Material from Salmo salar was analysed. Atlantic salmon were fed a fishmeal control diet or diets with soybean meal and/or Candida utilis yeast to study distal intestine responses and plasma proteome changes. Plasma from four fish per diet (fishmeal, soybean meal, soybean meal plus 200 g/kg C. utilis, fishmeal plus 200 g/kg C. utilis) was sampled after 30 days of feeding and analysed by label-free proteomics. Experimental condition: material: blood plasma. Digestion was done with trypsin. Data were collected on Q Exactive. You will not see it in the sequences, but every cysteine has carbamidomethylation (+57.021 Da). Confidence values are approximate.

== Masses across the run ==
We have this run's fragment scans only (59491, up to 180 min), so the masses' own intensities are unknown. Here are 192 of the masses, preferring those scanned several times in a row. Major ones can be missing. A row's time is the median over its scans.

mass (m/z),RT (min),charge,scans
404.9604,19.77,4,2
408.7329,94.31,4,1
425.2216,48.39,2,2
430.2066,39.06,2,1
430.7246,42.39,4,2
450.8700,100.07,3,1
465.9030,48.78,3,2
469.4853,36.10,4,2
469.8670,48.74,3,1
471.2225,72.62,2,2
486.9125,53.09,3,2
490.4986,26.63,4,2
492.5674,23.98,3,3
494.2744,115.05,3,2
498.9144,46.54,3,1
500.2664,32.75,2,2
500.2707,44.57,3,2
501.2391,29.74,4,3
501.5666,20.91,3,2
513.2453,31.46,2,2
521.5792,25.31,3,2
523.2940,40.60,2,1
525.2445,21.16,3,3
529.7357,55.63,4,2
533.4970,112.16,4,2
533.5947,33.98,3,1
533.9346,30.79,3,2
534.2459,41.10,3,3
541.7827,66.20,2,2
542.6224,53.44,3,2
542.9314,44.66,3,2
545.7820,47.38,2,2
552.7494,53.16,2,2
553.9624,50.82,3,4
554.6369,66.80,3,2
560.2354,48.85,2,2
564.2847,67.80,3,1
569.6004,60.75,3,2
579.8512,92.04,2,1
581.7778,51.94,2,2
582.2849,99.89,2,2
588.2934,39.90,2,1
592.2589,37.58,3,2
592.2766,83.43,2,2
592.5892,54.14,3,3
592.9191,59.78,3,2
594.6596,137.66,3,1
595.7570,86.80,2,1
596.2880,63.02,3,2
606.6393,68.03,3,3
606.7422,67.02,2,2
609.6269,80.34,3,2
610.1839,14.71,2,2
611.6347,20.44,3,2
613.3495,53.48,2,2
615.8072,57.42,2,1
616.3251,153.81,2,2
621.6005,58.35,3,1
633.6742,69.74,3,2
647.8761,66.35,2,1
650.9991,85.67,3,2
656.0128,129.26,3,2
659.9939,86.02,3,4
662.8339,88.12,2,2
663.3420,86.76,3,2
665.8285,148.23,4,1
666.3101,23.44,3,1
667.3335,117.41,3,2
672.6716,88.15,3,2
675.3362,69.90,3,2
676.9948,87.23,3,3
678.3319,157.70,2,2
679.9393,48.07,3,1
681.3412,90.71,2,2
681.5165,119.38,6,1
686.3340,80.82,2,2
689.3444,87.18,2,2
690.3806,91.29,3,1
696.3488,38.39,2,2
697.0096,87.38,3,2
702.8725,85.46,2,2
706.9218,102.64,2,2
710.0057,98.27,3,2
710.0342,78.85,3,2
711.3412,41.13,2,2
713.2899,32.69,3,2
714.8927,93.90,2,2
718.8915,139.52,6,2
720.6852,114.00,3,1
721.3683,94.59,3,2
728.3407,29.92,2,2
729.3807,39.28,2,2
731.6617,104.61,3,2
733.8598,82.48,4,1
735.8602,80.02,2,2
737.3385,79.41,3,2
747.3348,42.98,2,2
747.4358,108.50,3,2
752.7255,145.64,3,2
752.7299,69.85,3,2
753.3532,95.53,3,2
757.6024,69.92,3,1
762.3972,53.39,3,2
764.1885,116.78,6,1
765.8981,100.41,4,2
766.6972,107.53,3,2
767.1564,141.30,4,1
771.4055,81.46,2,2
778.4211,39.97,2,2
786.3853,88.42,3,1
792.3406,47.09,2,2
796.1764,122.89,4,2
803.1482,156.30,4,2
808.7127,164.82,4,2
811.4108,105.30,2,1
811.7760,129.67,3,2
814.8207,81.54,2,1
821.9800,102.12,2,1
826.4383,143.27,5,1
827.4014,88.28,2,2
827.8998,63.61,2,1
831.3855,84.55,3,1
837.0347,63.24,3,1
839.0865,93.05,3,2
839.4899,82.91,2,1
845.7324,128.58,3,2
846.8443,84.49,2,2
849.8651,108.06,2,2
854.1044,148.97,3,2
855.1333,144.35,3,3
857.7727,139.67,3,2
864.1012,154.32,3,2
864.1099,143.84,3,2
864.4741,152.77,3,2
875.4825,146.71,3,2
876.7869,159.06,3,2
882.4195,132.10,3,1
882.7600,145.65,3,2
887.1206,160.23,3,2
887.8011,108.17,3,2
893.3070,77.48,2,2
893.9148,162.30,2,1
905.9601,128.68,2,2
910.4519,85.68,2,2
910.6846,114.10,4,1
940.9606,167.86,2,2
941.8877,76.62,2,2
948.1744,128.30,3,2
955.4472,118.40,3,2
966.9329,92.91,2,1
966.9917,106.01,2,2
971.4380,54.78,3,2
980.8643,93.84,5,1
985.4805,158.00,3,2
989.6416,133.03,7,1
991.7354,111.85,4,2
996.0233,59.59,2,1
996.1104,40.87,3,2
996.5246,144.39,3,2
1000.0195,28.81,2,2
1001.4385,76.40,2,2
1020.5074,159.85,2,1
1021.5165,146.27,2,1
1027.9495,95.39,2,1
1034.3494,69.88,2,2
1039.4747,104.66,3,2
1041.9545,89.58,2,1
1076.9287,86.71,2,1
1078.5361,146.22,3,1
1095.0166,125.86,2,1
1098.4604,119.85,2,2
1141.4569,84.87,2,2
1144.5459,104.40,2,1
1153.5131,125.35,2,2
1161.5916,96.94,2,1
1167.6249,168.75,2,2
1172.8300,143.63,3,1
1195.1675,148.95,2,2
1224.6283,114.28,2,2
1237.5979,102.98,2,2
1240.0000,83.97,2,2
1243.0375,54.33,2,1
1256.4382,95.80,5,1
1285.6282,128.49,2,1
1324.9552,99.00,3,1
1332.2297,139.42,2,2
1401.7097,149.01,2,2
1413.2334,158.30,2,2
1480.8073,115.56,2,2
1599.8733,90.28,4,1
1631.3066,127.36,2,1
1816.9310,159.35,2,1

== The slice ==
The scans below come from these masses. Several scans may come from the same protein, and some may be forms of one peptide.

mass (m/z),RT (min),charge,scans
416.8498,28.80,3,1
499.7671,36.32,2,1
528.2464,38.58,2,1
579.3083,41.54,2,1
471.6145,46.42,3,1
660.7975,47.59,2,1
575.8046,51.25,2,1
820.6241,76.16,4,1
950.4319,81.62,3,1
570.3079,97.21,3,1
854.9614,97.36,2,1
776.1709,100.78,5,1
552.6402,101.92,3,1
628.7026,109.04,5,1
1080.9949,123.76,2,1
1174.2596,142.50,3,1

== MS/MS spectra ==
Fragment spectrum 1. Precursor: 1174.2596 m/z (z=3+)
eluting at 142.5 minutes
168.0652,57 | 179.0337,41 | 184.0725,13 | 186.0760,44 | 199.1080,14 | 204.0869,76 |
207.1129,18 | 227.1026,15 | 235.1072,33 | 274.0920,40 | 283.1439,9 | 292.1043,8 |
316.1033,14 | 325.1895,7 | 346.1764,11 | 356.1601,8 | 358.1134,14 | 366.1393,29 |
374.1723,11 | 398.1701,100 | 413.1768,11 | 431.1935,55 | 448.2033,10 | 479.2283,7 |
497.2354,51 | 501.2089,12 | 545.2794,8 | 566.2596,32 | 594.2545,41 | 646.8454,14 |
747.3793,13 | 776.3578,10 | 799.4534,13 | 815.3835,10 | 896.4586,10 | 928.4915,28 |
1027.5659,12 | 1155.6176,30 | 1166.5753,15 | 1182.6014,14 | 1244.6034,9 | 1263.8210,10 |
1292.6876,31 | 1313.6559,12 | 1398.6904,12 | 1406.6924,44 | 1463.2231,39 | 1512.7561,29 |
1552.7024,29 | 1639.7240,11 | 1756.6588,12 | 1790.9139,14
Ranking:
* SFYVVLGEFDTEVKDGQ[Deamidated]EAIHQVEQVFIHR, probability 80%
Protein: coagulation factor Xa (f10, A0A1S3MXE9), if the peptide is right
Interpreted peaks:
  799.4534 y6
  928.4915 y7
  1027.5659 y8
  1155.6176 y9
  1292.6876 y10
  646.8454 y10^2+
  896.4586 y15^2+
  1182.6014 y20^2+
  1313.6559 y22^2+
  1406.6924 y24^2+
  1463.2231 y25^2+
  1512.7561 y26^2+
  235.1072 b2
  398.1701 b3
  497.2354 b4
  479.2283 b4-18
  207.1129 a2

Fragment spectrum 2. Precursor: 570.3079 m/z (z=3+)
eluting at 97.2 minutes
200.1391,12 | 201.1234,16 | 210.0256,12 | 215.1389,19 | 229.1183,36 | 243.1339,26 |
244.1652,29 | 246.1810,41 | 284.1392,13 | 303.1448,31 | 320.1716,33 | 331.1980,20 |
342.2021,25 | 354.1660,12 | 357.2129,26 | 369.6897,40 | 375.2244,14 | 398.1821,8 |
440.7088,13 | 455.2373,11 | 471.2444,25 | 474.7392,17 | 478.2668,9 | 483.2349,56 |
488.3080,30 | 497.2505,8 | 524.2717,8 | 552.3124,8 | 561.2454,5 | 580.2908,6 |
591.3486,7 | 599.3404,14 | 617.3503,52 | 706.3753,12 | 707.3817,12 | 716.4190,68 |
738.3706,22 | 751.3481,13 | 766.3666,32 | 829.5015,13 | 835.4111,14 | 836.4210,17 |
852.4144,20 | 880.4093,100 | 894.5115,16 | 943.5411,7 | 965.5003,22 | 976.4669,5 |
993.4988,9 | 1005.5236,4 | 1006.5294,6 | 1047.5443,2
Ranking:
* YRYPWNIVEIEVK, probability 99%
Protein: Coagulation factor XIII B chain isoform X1 (LOC106560552, A0ABM3CBD8)
Interpreted peaks:
  246.1810 y2
  375.2244 y3
  488.3080 y4
  617.3503 y5
  716.4190 y6
  829.5015 y7
  943.5411 y8
  320.1716 b2
  483.2349 b3
  580.2908 b4
  766.3666 b5
  880.4093 b6
  440.7088 b6^2+
  993.4988 b7
  497.2505 b7^2+
  357.2129 y3-18
  599.3404 y5-18
  303.1448 b2-17
  976.4669 b7-17
  455.2373 a3
  738.3706 a5
  852.4144 a6
  965.5003 a7
  201.1234 internal VE-28
  215.1389 internal EI-28
  229.1183 internal VE
  243.1339 internal EI
  284.1392 internal PW
  342.2021 internal IVE
  398.1821 internal PWN
  471.2444 internal VEIE
  561.2454 internal YPWN

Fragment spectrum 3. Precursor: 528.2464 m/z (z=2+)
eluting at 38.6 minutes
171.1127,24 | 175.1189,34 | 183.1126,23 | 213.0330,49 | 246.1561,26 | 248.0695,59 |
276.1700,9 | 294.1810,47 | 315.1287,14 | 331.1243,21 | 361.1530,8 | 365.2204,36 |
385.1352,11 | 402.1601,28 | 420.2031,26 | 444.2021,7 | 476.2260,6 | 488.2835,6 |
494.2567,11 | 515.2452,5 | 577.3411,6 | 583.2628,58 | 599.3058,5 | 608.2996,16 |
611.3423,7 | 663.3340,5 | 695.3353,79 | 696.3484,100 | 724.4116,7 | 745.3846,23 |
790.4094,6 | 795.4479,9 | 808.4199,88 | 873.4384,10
Ranking:
* SCLSNEAFK, probability 99%
Protein: coagulation factor Xa (f10, A0A1S3MXE9)
Interpreted peaks:
  294.1810 y2
  365.2204 y3
  494.2567 y4
  608.2996 y5
  695.3353 y6
  808.4199 y7
  248.0695 b2
  361.1530 b3
  276.1700 y2-18
  790.4094 y7-18
  315.1287 internal NEA
  331.1243 internal SNE
  402.1601 internal SNEA

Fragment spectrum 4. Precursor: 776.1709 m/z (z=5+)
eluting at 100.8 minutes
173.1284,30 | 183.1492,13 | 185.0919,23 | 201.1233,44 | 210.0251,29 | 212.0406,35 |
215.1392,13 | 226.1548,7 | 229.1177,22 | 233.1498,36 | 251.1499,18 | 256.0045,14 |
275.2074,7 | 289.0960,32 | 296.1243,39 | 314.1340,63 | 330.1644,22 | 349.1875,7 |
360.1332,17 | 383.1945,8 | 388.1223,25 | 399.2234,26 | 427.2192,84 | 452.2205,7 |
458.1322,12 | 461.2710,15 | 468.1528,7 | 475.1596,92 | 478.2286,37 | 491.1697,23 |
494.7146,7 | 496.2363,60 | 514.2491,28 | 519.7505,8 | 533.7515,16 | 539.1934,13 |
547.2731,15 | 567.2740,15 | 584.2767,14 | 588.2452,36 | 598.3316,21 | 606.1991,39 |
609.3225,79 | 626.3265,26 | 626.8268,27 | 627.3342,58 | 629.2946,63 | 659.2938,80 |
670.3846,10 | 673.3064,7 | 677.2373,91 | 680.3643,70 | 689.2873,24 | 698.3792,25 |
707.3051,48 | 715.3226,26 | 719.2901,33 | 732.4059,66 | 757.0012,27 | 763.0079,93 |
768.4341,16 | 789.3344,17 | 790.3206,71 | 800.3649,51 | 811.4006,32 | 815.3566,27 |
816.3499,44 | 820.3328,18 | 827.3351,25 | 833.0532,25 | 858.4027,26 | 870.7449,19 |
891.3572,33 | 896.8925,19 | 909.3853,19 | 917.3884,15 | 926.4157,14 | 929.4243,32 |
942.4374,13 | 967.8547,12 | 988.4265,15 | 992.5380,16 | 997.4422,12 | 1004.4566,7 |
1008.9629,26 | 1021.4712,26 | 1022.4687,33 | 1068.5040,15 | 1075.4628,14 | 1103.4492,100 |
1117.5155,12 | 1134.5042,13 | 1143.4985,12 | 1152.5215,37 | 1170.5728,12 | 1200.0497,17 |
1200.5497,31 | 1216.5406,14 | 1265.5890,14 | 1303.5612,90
Ranking:
* CLRPCEIHTFDAEYHLQDLPLIMYMEHGEKK with an M+3 precursor, probability 98%
Protein: Coagulation factor XIII B chain isoform X1 (LOC106560552, A0ABM3CBD8)
Interpreted peaks:
  275.2074 y2
  461.2710 y4
  598.3316 y5
  858.4027 y7
  1021.4712 y8
  1152.5215 y9
  1265.5890 y10
  816.3499 b6
  929.4243 b7
  533.7515 b8^2+
  584.2767 b9^2+
  715.3226 b11^2+
  815.3566 b13^2+
  896.8925 b14^2+
  1143.4985 b18^2+
  1200.0497 b19^2+
  800.3649 b19^3+
  1200.5497 b29^3+
  1004.4566 y8-17
  1134.5042 y9-18
  1022.4687 y8 iso1

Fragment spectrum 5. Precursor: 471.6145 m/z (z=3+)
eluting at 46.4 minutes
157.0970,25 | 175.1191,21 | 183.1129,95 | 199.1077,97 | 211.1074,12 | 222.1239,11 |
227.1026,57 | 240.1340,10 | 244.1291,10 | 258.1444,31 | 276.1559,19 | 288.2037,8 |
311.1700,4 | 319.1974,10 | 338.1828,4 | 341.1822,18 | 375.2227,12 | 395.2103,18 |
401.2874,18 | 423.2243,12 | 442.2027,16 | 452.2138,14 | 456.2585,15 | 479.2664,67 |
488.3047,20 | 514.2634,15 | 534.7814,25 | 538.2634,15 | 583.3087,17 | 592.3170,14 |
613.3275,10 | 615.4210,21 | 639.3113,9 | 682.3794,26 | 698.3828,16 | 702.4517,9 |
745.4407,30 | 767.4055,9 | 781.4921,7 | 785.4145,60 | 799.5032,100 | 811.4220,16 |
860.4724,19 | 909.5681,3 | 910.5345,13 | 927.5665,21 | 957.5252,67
Ranking:
* VGEAKQPSTILLR with an M+1 precursor, probability 99%
Protein: coagulation factor Xa (f10, A0A1S3MXE9)
Interpreted peaks:
  175.1191 y1
  288.2037 y2
  401.2874 y3
  615.4210 y5
  702.4517 y6
  799.5032 y7
  927.5665 y8
  157.0970 b2
  613.3275 b6
  781.4921 y7-18
  910.5345 y8-17
  258.1444 a3

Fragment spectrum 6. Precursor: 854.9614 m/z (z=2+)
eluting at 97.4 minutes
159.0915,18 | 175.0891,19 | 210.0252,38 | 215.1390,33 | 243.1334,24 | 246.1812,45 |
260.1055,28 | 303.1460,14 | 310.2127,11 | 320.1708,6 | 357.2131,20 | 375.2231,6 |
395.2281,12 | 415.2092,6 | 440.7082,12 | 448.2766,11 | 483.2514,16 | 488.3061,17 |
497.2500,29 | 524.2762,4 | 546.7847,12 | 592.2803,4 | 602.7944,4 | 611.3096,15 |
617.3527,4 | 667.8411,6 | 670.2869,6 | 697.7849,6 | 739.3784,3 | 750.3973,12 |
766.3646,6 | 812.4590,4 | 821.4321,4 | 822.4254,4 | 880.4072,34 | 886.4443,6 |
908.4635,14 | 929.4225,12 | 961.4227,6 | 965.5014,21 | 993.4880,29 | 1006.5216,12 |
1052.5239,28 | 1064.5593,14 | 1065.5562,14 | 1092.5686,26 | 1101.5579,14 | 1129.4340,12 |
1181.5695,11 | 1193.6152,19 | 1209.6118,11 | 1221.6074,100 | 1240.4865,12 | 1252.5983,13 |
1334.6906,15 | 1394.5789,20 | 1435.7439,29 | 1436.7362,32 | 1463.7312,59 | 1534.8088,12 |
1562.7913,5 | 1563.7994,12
Same neutral mass as scan 2, in a different charge state and at about the same time. Shared peaks include that scan's b6, b6^2+, b7, b7^2+, y2, y3, y4 and y5.
Ranking:
* YRYPWNIVEIEVK, probability 90%
Protein: Coagulation factor XIII B chain isoform X1 (LOC106560552, A0ABM3CBD8)
Interpreted peaks:
  246.1812 y2
  375.2231 y3
  488.3061 y4
  617.3527 y5
  320.1708 b2
  766.3646 b5
  880.4072 b6
  440.7082 b6^2+
  993.4880 b7
  497.2500 b7^2+
  1092.5686 b8
  546.7847 b8^2+
  1221.6074 b9
  611.3096 b9^2+
  1334.6906 b10
  667.8411 b10^2+
  1463.7312 b11
  1562.7913 b12
  357.2131 y3-18
  303.1460 b2-17
  602.7944 b9-17^2+
  965.5014 a7
  1064.5593 a8
  1193.6152 a9
  1435.7439 a11
  1534.8088 a12
  215.1390 internal EI-28
  243.1334 internal EI
  739.3784 internal PWNIVE
  159.0915 W immonium
  1065.5562 a8 iso1
  1436.7362 a11 iso1

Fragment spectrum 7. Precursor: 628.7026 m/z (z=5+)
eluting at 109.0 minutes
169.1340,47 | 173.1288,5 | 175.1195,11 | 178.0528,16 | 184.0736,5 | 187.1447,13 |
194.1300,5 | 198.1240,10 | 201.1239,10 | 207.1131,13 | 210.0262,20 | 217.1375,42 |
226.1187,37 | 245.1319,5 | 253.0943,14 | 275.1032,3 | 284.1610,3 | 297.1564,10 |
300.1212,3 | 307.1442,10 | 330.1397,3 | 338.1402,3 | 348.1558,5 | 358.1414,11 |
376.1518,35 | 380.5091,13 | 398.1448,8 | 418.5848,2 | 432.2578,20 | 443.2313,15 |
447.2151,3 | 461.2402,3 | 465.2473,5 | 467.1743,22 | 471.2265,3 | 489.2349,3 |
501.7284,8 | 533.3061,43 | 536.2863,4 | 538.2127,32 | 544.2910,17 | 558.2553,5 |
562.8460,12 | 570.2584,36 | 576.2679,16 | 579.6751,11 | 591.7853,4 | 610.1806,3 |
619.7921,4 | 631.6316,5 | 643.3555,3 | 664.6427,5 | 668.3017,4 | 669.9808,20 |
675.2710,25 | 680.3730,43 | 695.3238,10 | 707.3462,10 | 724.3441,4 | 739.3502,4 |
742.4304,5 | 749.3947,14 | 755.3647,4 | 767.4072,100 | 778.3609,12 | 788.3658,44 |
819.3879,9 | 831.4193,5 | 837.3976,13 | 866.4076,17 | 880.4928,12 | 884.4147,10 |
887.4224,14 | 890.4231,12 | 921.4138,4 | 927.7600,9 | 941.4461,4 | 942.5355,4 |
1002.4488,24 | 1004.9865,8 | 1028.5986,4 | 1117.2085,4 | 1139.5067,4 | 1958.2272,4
Ranking:
* ARDGEGVVTEVSYQCNLDYTLSFTGSIR with an M+2 precursor, probability 70%
* ARDGEGVVTEVSYQCN[Deamidated]LDYTLSFTGSIR with an M+1 precursor, probability 15%
Deamidation and a 13C precursor both add about 1 Da.
Protein: Coagulation factor XIII B chain isoform X1 (LOC106560552, A0ABM3CBD8)
Interpreted peaks (first sequence):
  175.1195 y1
  432.2578 y4
  533.3061 y5
  680.3730 y6
  767.4072 y7
  880.4928 y8
  443.2313 b9^2+
  749.3947 y7-18
  668.3017 b7-17

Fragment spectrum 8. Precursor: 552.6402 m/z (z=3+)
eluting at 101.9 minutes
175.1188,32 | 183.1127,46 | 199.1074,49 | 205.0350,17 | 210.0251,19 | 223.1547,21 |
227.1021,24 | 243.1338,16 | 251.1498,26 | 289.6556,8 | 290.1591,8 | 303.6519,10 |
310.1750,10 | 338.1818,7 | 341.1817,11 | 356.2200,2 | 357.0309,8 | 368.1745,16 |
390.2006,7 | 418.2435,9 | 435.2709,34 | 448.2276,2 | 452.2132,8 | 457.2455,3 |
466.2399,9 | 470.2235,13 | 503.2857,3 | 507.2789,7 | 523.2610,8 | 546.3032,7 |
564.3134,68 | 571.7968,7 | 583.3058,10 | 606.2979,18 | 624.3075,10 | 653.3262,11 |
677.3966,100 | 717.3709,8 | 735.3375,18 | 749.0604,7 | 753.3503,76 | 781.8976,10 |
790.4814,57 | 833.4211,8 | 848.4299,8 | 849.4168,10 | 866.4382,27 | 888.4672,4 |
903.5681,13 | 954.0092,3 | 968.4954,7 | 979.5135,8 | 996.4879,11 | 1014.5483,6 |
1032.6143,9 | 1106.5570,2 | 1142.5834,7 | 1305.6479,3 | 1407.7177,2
Ranking:
* HISQGTEILIEFIR, probability 99%
Protein: Lysozyme g (lysG, A6PZ97)
Interpreted peaks:
  175.1188 y1
  435.2709 y3
  564.3134 y4
  677.3966 y5
  790.4814 y6
  903.5681 y7
  1032.6143 y8
  251.1498 b2
  338.1818 b3
  466.2399 b4
  523.2610 b5
  624.3075 b6
  753.3503 b7
  866.4382 b8
  979.5135 b9
  418.2435 y3-17
  546.3032 y4-18
  448.2276 b4-18
  606.2979 b6-18
  303.6519 b6-18^2+
  735.3375 b7-18
  368.1745 b7-18^2+
  848.4299 b8-18
  849.4168 b8-17
  223.1547 a2
  243.1338 internal EI
  356.2200 internal EIL
  390.2006 internal IEF
  503.2857 internal LIEF

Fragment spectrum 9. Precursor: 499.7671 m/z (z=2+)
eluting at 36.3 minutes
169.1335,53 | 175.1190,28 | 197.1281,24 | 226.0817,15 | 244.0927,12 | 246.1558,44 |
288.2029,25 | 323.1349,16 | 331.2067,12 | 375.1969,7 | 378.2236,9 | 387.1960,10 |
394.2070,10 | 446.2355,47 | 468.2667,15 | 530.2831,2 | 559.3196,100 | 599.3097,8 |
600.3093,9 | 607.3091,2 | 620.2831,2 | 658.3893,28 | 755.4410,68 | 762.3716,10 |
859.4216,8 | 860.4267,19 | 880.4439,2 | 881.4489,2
Ranking:
* ENPVIAEAR, probability 99%
Protein: coagulation factor Xa (f10, A0A1S3MXE9)
Interpreted peaks:
  175.1190 y1
  246.1558 y2
  375.1969 y3
  446.2355 y4
  559.3196 y5
  658.3893 y6
  755.4410 y7
  378.2236 y7^2+
  244.0927 b2
  226.0817 b2-18
  323.1349 b3-18
  607.3091 b6-17
  169.1335 internal PV-28
  197.1281 internal PV
Looks chimeric with: VKEDYPYMHGVR/3 at m/z 498.58, with y3 331.2067, y4 468.2667, y5 599.3097, y6 762.3716, y7 859.4216

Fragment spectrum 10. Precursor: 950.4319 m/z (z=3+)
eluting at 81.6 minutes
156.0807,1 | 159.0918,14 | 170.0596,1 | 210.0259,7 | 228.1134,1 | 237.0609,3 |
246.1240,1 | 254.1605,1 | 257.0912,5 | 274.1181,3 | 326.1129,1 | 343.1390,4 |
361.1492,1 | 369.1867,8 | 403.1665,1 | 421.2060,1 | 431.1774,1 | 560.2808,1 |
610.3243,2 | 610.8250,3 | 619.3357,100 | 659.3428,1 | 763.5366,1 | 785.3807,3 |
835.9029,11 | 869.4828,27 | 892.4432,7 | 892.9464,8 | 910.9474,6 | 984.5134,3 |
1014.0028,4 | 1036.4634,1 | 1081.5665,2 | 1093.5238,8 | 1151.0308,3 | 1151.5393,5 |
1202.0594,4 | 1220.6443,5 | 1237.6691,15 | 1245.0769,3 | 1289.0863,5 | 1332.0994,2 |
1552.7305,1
Ranking:
* WSSSTDCELITCGDPRDPLVSSPNR, probability 99%
Protein: Coagulation factor XIII B chain isoform X1 (LOC106560552, A0ABM3CBD8)
Interpreted peaks:
  560.2808 y5
  659.3428 y6
  869.4828 y8
  984.5134 y9
  1237.6691 y11
  619.3357 y11^2+
  785.3807 y14^2+
  835.9029 y15^2+
  892.4432 y16^2+
  1093.5238 y19^2+
  1151.0308 y20^2+
  1245.0769 y22^2+
  1332.0994 y24^2+
  274.1181 b2
  361.1492 b3
  369.1867 y3-17
  1220.6443 y11-17
  610.3243 y11-18^2+
  610.8250 y11-17^2+
  1552.7305 y14-17
  343.1390 b3-18
  246.1240 a2
  254.1605 internal PR
  403.1665 internal CEL
  159.0918 W immonium
  892.9464 y16^2+ iso1
  1151.5393 y20^2+ iso1

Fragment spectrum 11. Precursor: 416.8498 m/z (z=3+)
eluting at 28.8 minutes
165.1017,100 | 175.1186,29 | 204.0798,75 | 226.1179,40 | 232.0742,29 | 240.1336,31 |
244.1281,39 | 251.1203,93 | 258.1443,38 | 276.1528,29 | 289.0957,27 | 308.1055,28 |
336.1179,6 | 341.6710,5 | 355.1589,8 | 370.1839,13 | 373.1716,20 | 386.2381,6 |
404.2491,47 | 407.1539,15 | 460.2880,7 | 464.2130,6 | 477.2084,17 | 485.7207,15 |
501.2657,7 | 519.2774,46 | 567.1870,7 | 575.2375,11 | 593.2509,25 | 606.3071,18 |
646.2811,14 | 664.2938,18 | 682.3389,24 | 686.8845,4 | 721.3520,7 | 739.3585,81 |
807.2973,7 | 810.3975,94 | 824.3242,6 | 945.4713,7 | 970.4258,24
Ranking:
* MFCAGYDKEK, probability 99%
Protein: coagulation factor Xa (f10, A0A1S3MXE9)
Interpreted peaks:
  276.1528 y2
  404.2491 y3
  519.2774 y4
  682.3389 y5
  341.6710 y5^2+
  739.3585 y6
  370.1839 y6^2+
  810.3975 y7
  970.4258 y8
  485.7207 y8^2+
  373.1716 y9^3+
  258.1443 y2-18
  386.2381 y3-18
  501.2657 y4-18
  721.3520 y6-18
  477.2084 y8-17^2+
  251.1203 a2
  204.0798 internal CA-28
  232.0742 internal CA
  244.1281 internal DK
  289.0957 internal CAG
  308.1055 internal FC
  336.1179 internal GYD
  407.1539 internal AGYD
  464.2130 internal GYDK

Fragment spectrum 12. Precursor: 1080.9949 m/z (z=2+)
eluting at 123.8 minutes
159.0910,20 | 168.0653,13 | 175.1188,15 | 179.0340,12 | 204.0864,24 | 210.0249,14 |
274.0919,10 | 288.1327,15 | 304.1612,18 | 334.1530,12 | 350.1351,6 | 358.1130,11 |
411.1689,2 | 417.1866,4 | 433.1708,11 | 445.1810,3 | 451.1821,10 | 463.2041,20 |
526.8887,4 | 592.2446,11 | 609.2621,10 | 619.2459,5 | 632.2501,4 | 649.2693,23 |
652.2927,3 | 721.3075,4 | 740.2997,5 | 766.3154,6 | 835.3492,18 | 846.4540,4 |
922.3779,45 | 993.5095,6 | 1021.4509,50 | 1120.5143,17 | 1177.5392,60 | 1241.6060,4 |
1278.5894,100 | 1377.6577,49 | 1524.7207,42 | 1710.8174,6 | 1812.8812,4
Ranking:
* YGETWFVTGVVSWGEGCAR, probability 99%
Protein: coagulation factor Xa (f10, A0A1S3MXE9)
Interpreted peaks:
  175.1188 y1
  463.2041 y4
  592.2446 y5
  649.2693 y6
  835.3492 y7
  922.3779 y8
  1021.4509 y9
  1120.5143 y10
  1177.5392 y11
  1278.5894 y12
  1377.6577 y13
  1524.7207 y14
  1710.8174 y15
  350.1351 b3
  451.1821 b4
  632.2501 y6-17
  433.1708 b4-18
  619.2459 b5-18
  766.3154 b6-18
  288.1327 internal TW
  334.1530 internal WF
  159.0910 W immonium

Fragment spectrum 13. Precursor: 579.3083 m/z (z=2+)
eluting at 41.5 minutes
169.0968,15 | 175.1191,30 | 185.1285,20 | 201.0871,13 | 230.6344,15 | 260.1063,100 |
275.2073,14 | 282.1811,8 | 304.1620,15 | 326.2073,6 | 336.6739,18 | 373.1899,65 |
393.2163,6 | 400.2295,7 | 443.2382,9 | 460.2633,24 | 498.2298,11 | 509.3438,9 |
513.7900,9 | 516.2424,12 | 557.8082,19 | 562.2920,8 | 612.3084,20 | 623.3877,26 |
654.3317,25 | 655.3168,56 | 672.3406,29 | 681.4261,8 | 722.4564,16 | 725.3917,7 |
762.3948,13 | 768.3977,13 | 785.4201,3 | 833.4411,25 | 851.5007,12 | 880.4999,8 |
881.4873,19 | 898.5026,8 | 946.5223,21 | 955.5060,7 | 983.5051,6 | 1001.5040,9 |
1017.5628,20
Ranking:
* MQLIPDRER, probability 99%
Protein: Coagulation factor XIII B chain isoform X1 (LOC106560552, A0ABM3CBD8)
Interpreted peaks:
  175.1191 y1
  304.1620 y2
  460.2633 y3
  672.3406 y5
  336.6739 y5^2+
  785.4201 y6
  393.2163 y6^2+
  898.5026 y7
  513.7900 y8^2+
  260.1063 b2
  373.1899 b3
  983.5051 b8
  443.2382 y3-17
  654.3317 y5-18
  655.3168 y5-17
  768.3977 y6-17
  880.4999 y7-18
  881.4873 y7-17
  955.5060 a8
  498.2298 internal PDRE

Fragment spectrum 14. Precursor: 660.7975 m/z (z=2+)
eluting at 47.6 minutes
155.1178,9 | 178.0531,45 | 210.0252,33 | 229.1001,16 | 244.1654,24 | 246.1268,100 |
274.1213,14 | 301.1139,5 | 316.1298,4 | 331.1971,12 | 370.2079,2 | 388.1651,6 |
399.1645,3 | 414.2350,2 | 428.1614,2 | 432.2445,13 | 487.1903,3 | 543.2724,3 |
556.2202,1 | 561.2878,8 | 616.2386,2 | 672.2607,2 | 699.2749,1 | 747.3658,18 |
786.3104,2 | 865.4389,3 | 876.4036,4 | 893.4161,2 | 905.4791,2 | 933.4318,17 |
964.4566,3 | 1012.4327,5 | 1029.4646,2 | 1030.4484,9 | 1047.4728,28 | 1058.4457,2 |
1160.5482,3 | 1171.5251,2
Ranking:
* CLNGEWETSPK, probability 99%
Protein: Coagulation factor XIII B chain isoform X1 (LOC106560552, A0ABM3CBD8)
Interpreted peaks:
  244.1654 y2
  331.1971 y3
  432.2445 y4
  561.2878 y5
  747.3658 y6
  876.4036 y7
  933.4318 y8
  1047.4728 y9
  1160.5482 y10
  274.1213 b2
  388.1651 b3
  414.2350 y4-18
  543.2724 y5-18
  1029.4646 y9-18
  1030.4484 y9-17
  428.1614 b4-17
  556.2202 b5-18
  246.1268 a2
  301.1139 internal NGE
  316.1298 internal EW
  487.1903 internal NGEW

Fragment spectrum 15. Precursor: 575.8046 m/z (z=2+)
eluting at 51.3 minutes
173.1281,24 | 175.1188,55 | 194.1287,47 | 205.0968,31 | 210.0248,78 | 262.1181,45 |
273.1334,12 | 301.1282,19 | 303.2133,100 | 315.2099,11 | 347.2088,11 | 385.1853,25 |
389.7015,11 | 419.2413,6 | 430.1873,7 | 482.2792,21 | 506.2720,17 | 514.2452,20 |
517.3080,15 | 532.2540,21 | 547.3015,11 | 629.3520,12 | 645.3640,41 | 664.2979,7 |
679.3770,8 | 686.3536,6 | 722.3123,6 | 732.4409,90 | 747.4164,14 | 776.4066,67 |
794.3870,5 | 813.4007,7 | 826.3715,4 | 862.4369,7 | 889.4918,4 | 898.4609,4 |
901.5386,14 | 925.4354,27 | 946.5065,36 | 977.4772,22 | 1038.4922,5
Ranking:
* GFGLMQVDKR, probability 99%
Protein: Lysozyme g (lysG, A6PZ97)
Interpreted peaks:
  175.1188 y1
  303.2133 y2
  517.3080 y4
  645.3640 y5
  776.4066 y6
  889.4918 y7
  946.5065 y8
  205.0968 b2
  262.1181 b3

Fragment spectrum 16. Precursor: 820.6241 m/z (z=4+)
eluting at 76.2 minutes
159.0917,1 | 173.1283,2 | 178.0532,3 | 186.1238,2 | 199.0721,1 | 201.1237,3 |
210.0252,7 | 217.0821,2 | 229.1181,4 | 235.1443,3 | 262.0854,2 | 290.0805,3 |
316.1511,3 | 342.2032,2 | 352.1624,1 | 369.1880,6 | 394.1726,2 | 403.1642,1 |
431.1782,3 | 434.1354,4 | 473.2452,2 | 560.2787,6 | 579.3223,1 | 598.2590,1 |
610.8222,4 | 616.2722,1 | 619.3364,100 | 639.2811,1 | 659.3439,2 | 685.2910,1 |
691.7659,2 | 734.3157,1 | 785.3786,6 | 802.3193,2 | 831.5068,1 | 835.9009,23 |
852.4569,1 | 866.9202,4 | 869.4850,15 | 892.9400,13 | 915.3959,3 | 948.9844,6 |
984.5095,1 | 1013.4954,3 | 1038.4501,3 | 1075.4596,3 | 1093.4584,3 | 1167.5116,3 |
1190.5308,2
Ranking:
* EDGKWSSSTDCELITCGDPRDPLVSSPNR with an M+1 precursor, probability 90%
Protein: Coagulation factor XIII B chain isoform X1 (LOC106560552, A0ABM3CBD8)
Interpreted peaks:
  473.2452 y4
  560.2787 y5
  659.3439 y6
  869.4850 y8
  984.5095 y9
  619.3364 y11^2+
  785.3786 y14^2+
  835.9009 y15^2+
  948.9844 y17^2+
  1013.4954 y18^2+
  616.2722 b5
  352.1624 b6^2+
  1093.4584 b10
  691.7659 b12^2+
  369.1880 y3-17
  852.4569 y8-17
  610.8222 y11-17^2+
  598.2590 b5-18
  685.2910 b6-18
  217.0821 a2
  186.1238 internal GK
  262.0854 internal TC
  290.0805 internal CE
  403.1642 internal CEL
  434.1354 internal TCGD
  579.3223 internal PRDPL
  159.0917 W immonium

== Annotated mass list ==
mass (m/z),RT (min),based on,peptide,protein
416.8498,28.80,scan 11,MFCAGYDKEK,f10
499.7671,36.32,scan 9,ENPVIAEAR,f10
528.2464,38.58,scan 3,SCLSNEAFK,f10
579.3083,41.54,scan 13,MQLIPDRER,Coagulation factor XIII B chain isoform X1 (A0ABM3CBD8)
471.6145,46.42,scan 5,VGEAKQPSTILLR with an M+1 precursor,f10
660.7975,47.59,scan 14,CLNGEWETSPK,Coagulation factor XIII B chain isoform X1 (A0ABM3CBD8)
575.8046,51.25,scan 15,GFGLMQVDKR,lysG
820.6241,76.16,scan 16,EDGKWSSSTDCELITCGDPRDPLVSSPNR with an M+1 precursor,Coagulation factor XIII B chain isoform X1 (A0ABM3CBD8)
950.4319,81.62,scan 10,WSSSTDCELITCGDPRDPLVSSPNR,Coagulation factor XIII B chain isoform X1 (A0ABM3CBD8)
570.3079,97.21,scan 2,YRYPWNIVEIEVK,Coagulation factor XIII B chain isoform X1 (A0ABM3CBD8)
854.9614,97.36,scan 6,YRYPWNIVEIEVK,Coagulation factor XIII B chain isoform X1 (A0ABM3CBD8)
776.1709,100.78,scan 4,CLRPCEIHTFDAEYHLQDLPLIMYMEHGEKK with an M+3 precursor,Coagulation factor XIII B chain isoform X1 (A0ABM3CBD8)
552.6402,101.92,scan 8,HISQGTEILIEFIR,lysG
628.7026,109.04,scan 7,ARDGEGVVTEVSYQCNLDYTLSFTGSIR with an M+2 precursor (uncertain),Coagulation factor XIII B chain isoform X1 (A0ABM3CBD8)
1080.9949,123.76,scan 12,YGETWFVTGVVSWGEGCAR,f10
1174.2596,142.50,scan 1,SFYVVLGEFDTEVKDGQ[Deamidated]EAIHQVEQVFIHR (uncertain),"f10, if the peptide is right"

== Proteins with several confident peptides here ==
- Scans 2, 4, 6, 7, 10, 13, 14 and 16: 7 peptides of Coagulation factor XIII B chain isoform X1 (LOC106560552, A0ABM3CBD8). These scans cover residues 51-59, 162-231, 324-352 and 452-464 of its 484 residues.
- Scans 3, 5, 9, 11 and 12: 5 peptides of coagulation factor Xa (f10, A0A1S3MXE9). These scans cover residues 160-168, 224-232, 369-381, 404-413 and 429-447 of its 493 residues. Scan 1 may belong here too.
- Scans 8 and 15: 2 peptides of Lysozyme g (lysG, A6PZ97). These scans cover residues 105-114 and 127-140 of its 200 residues.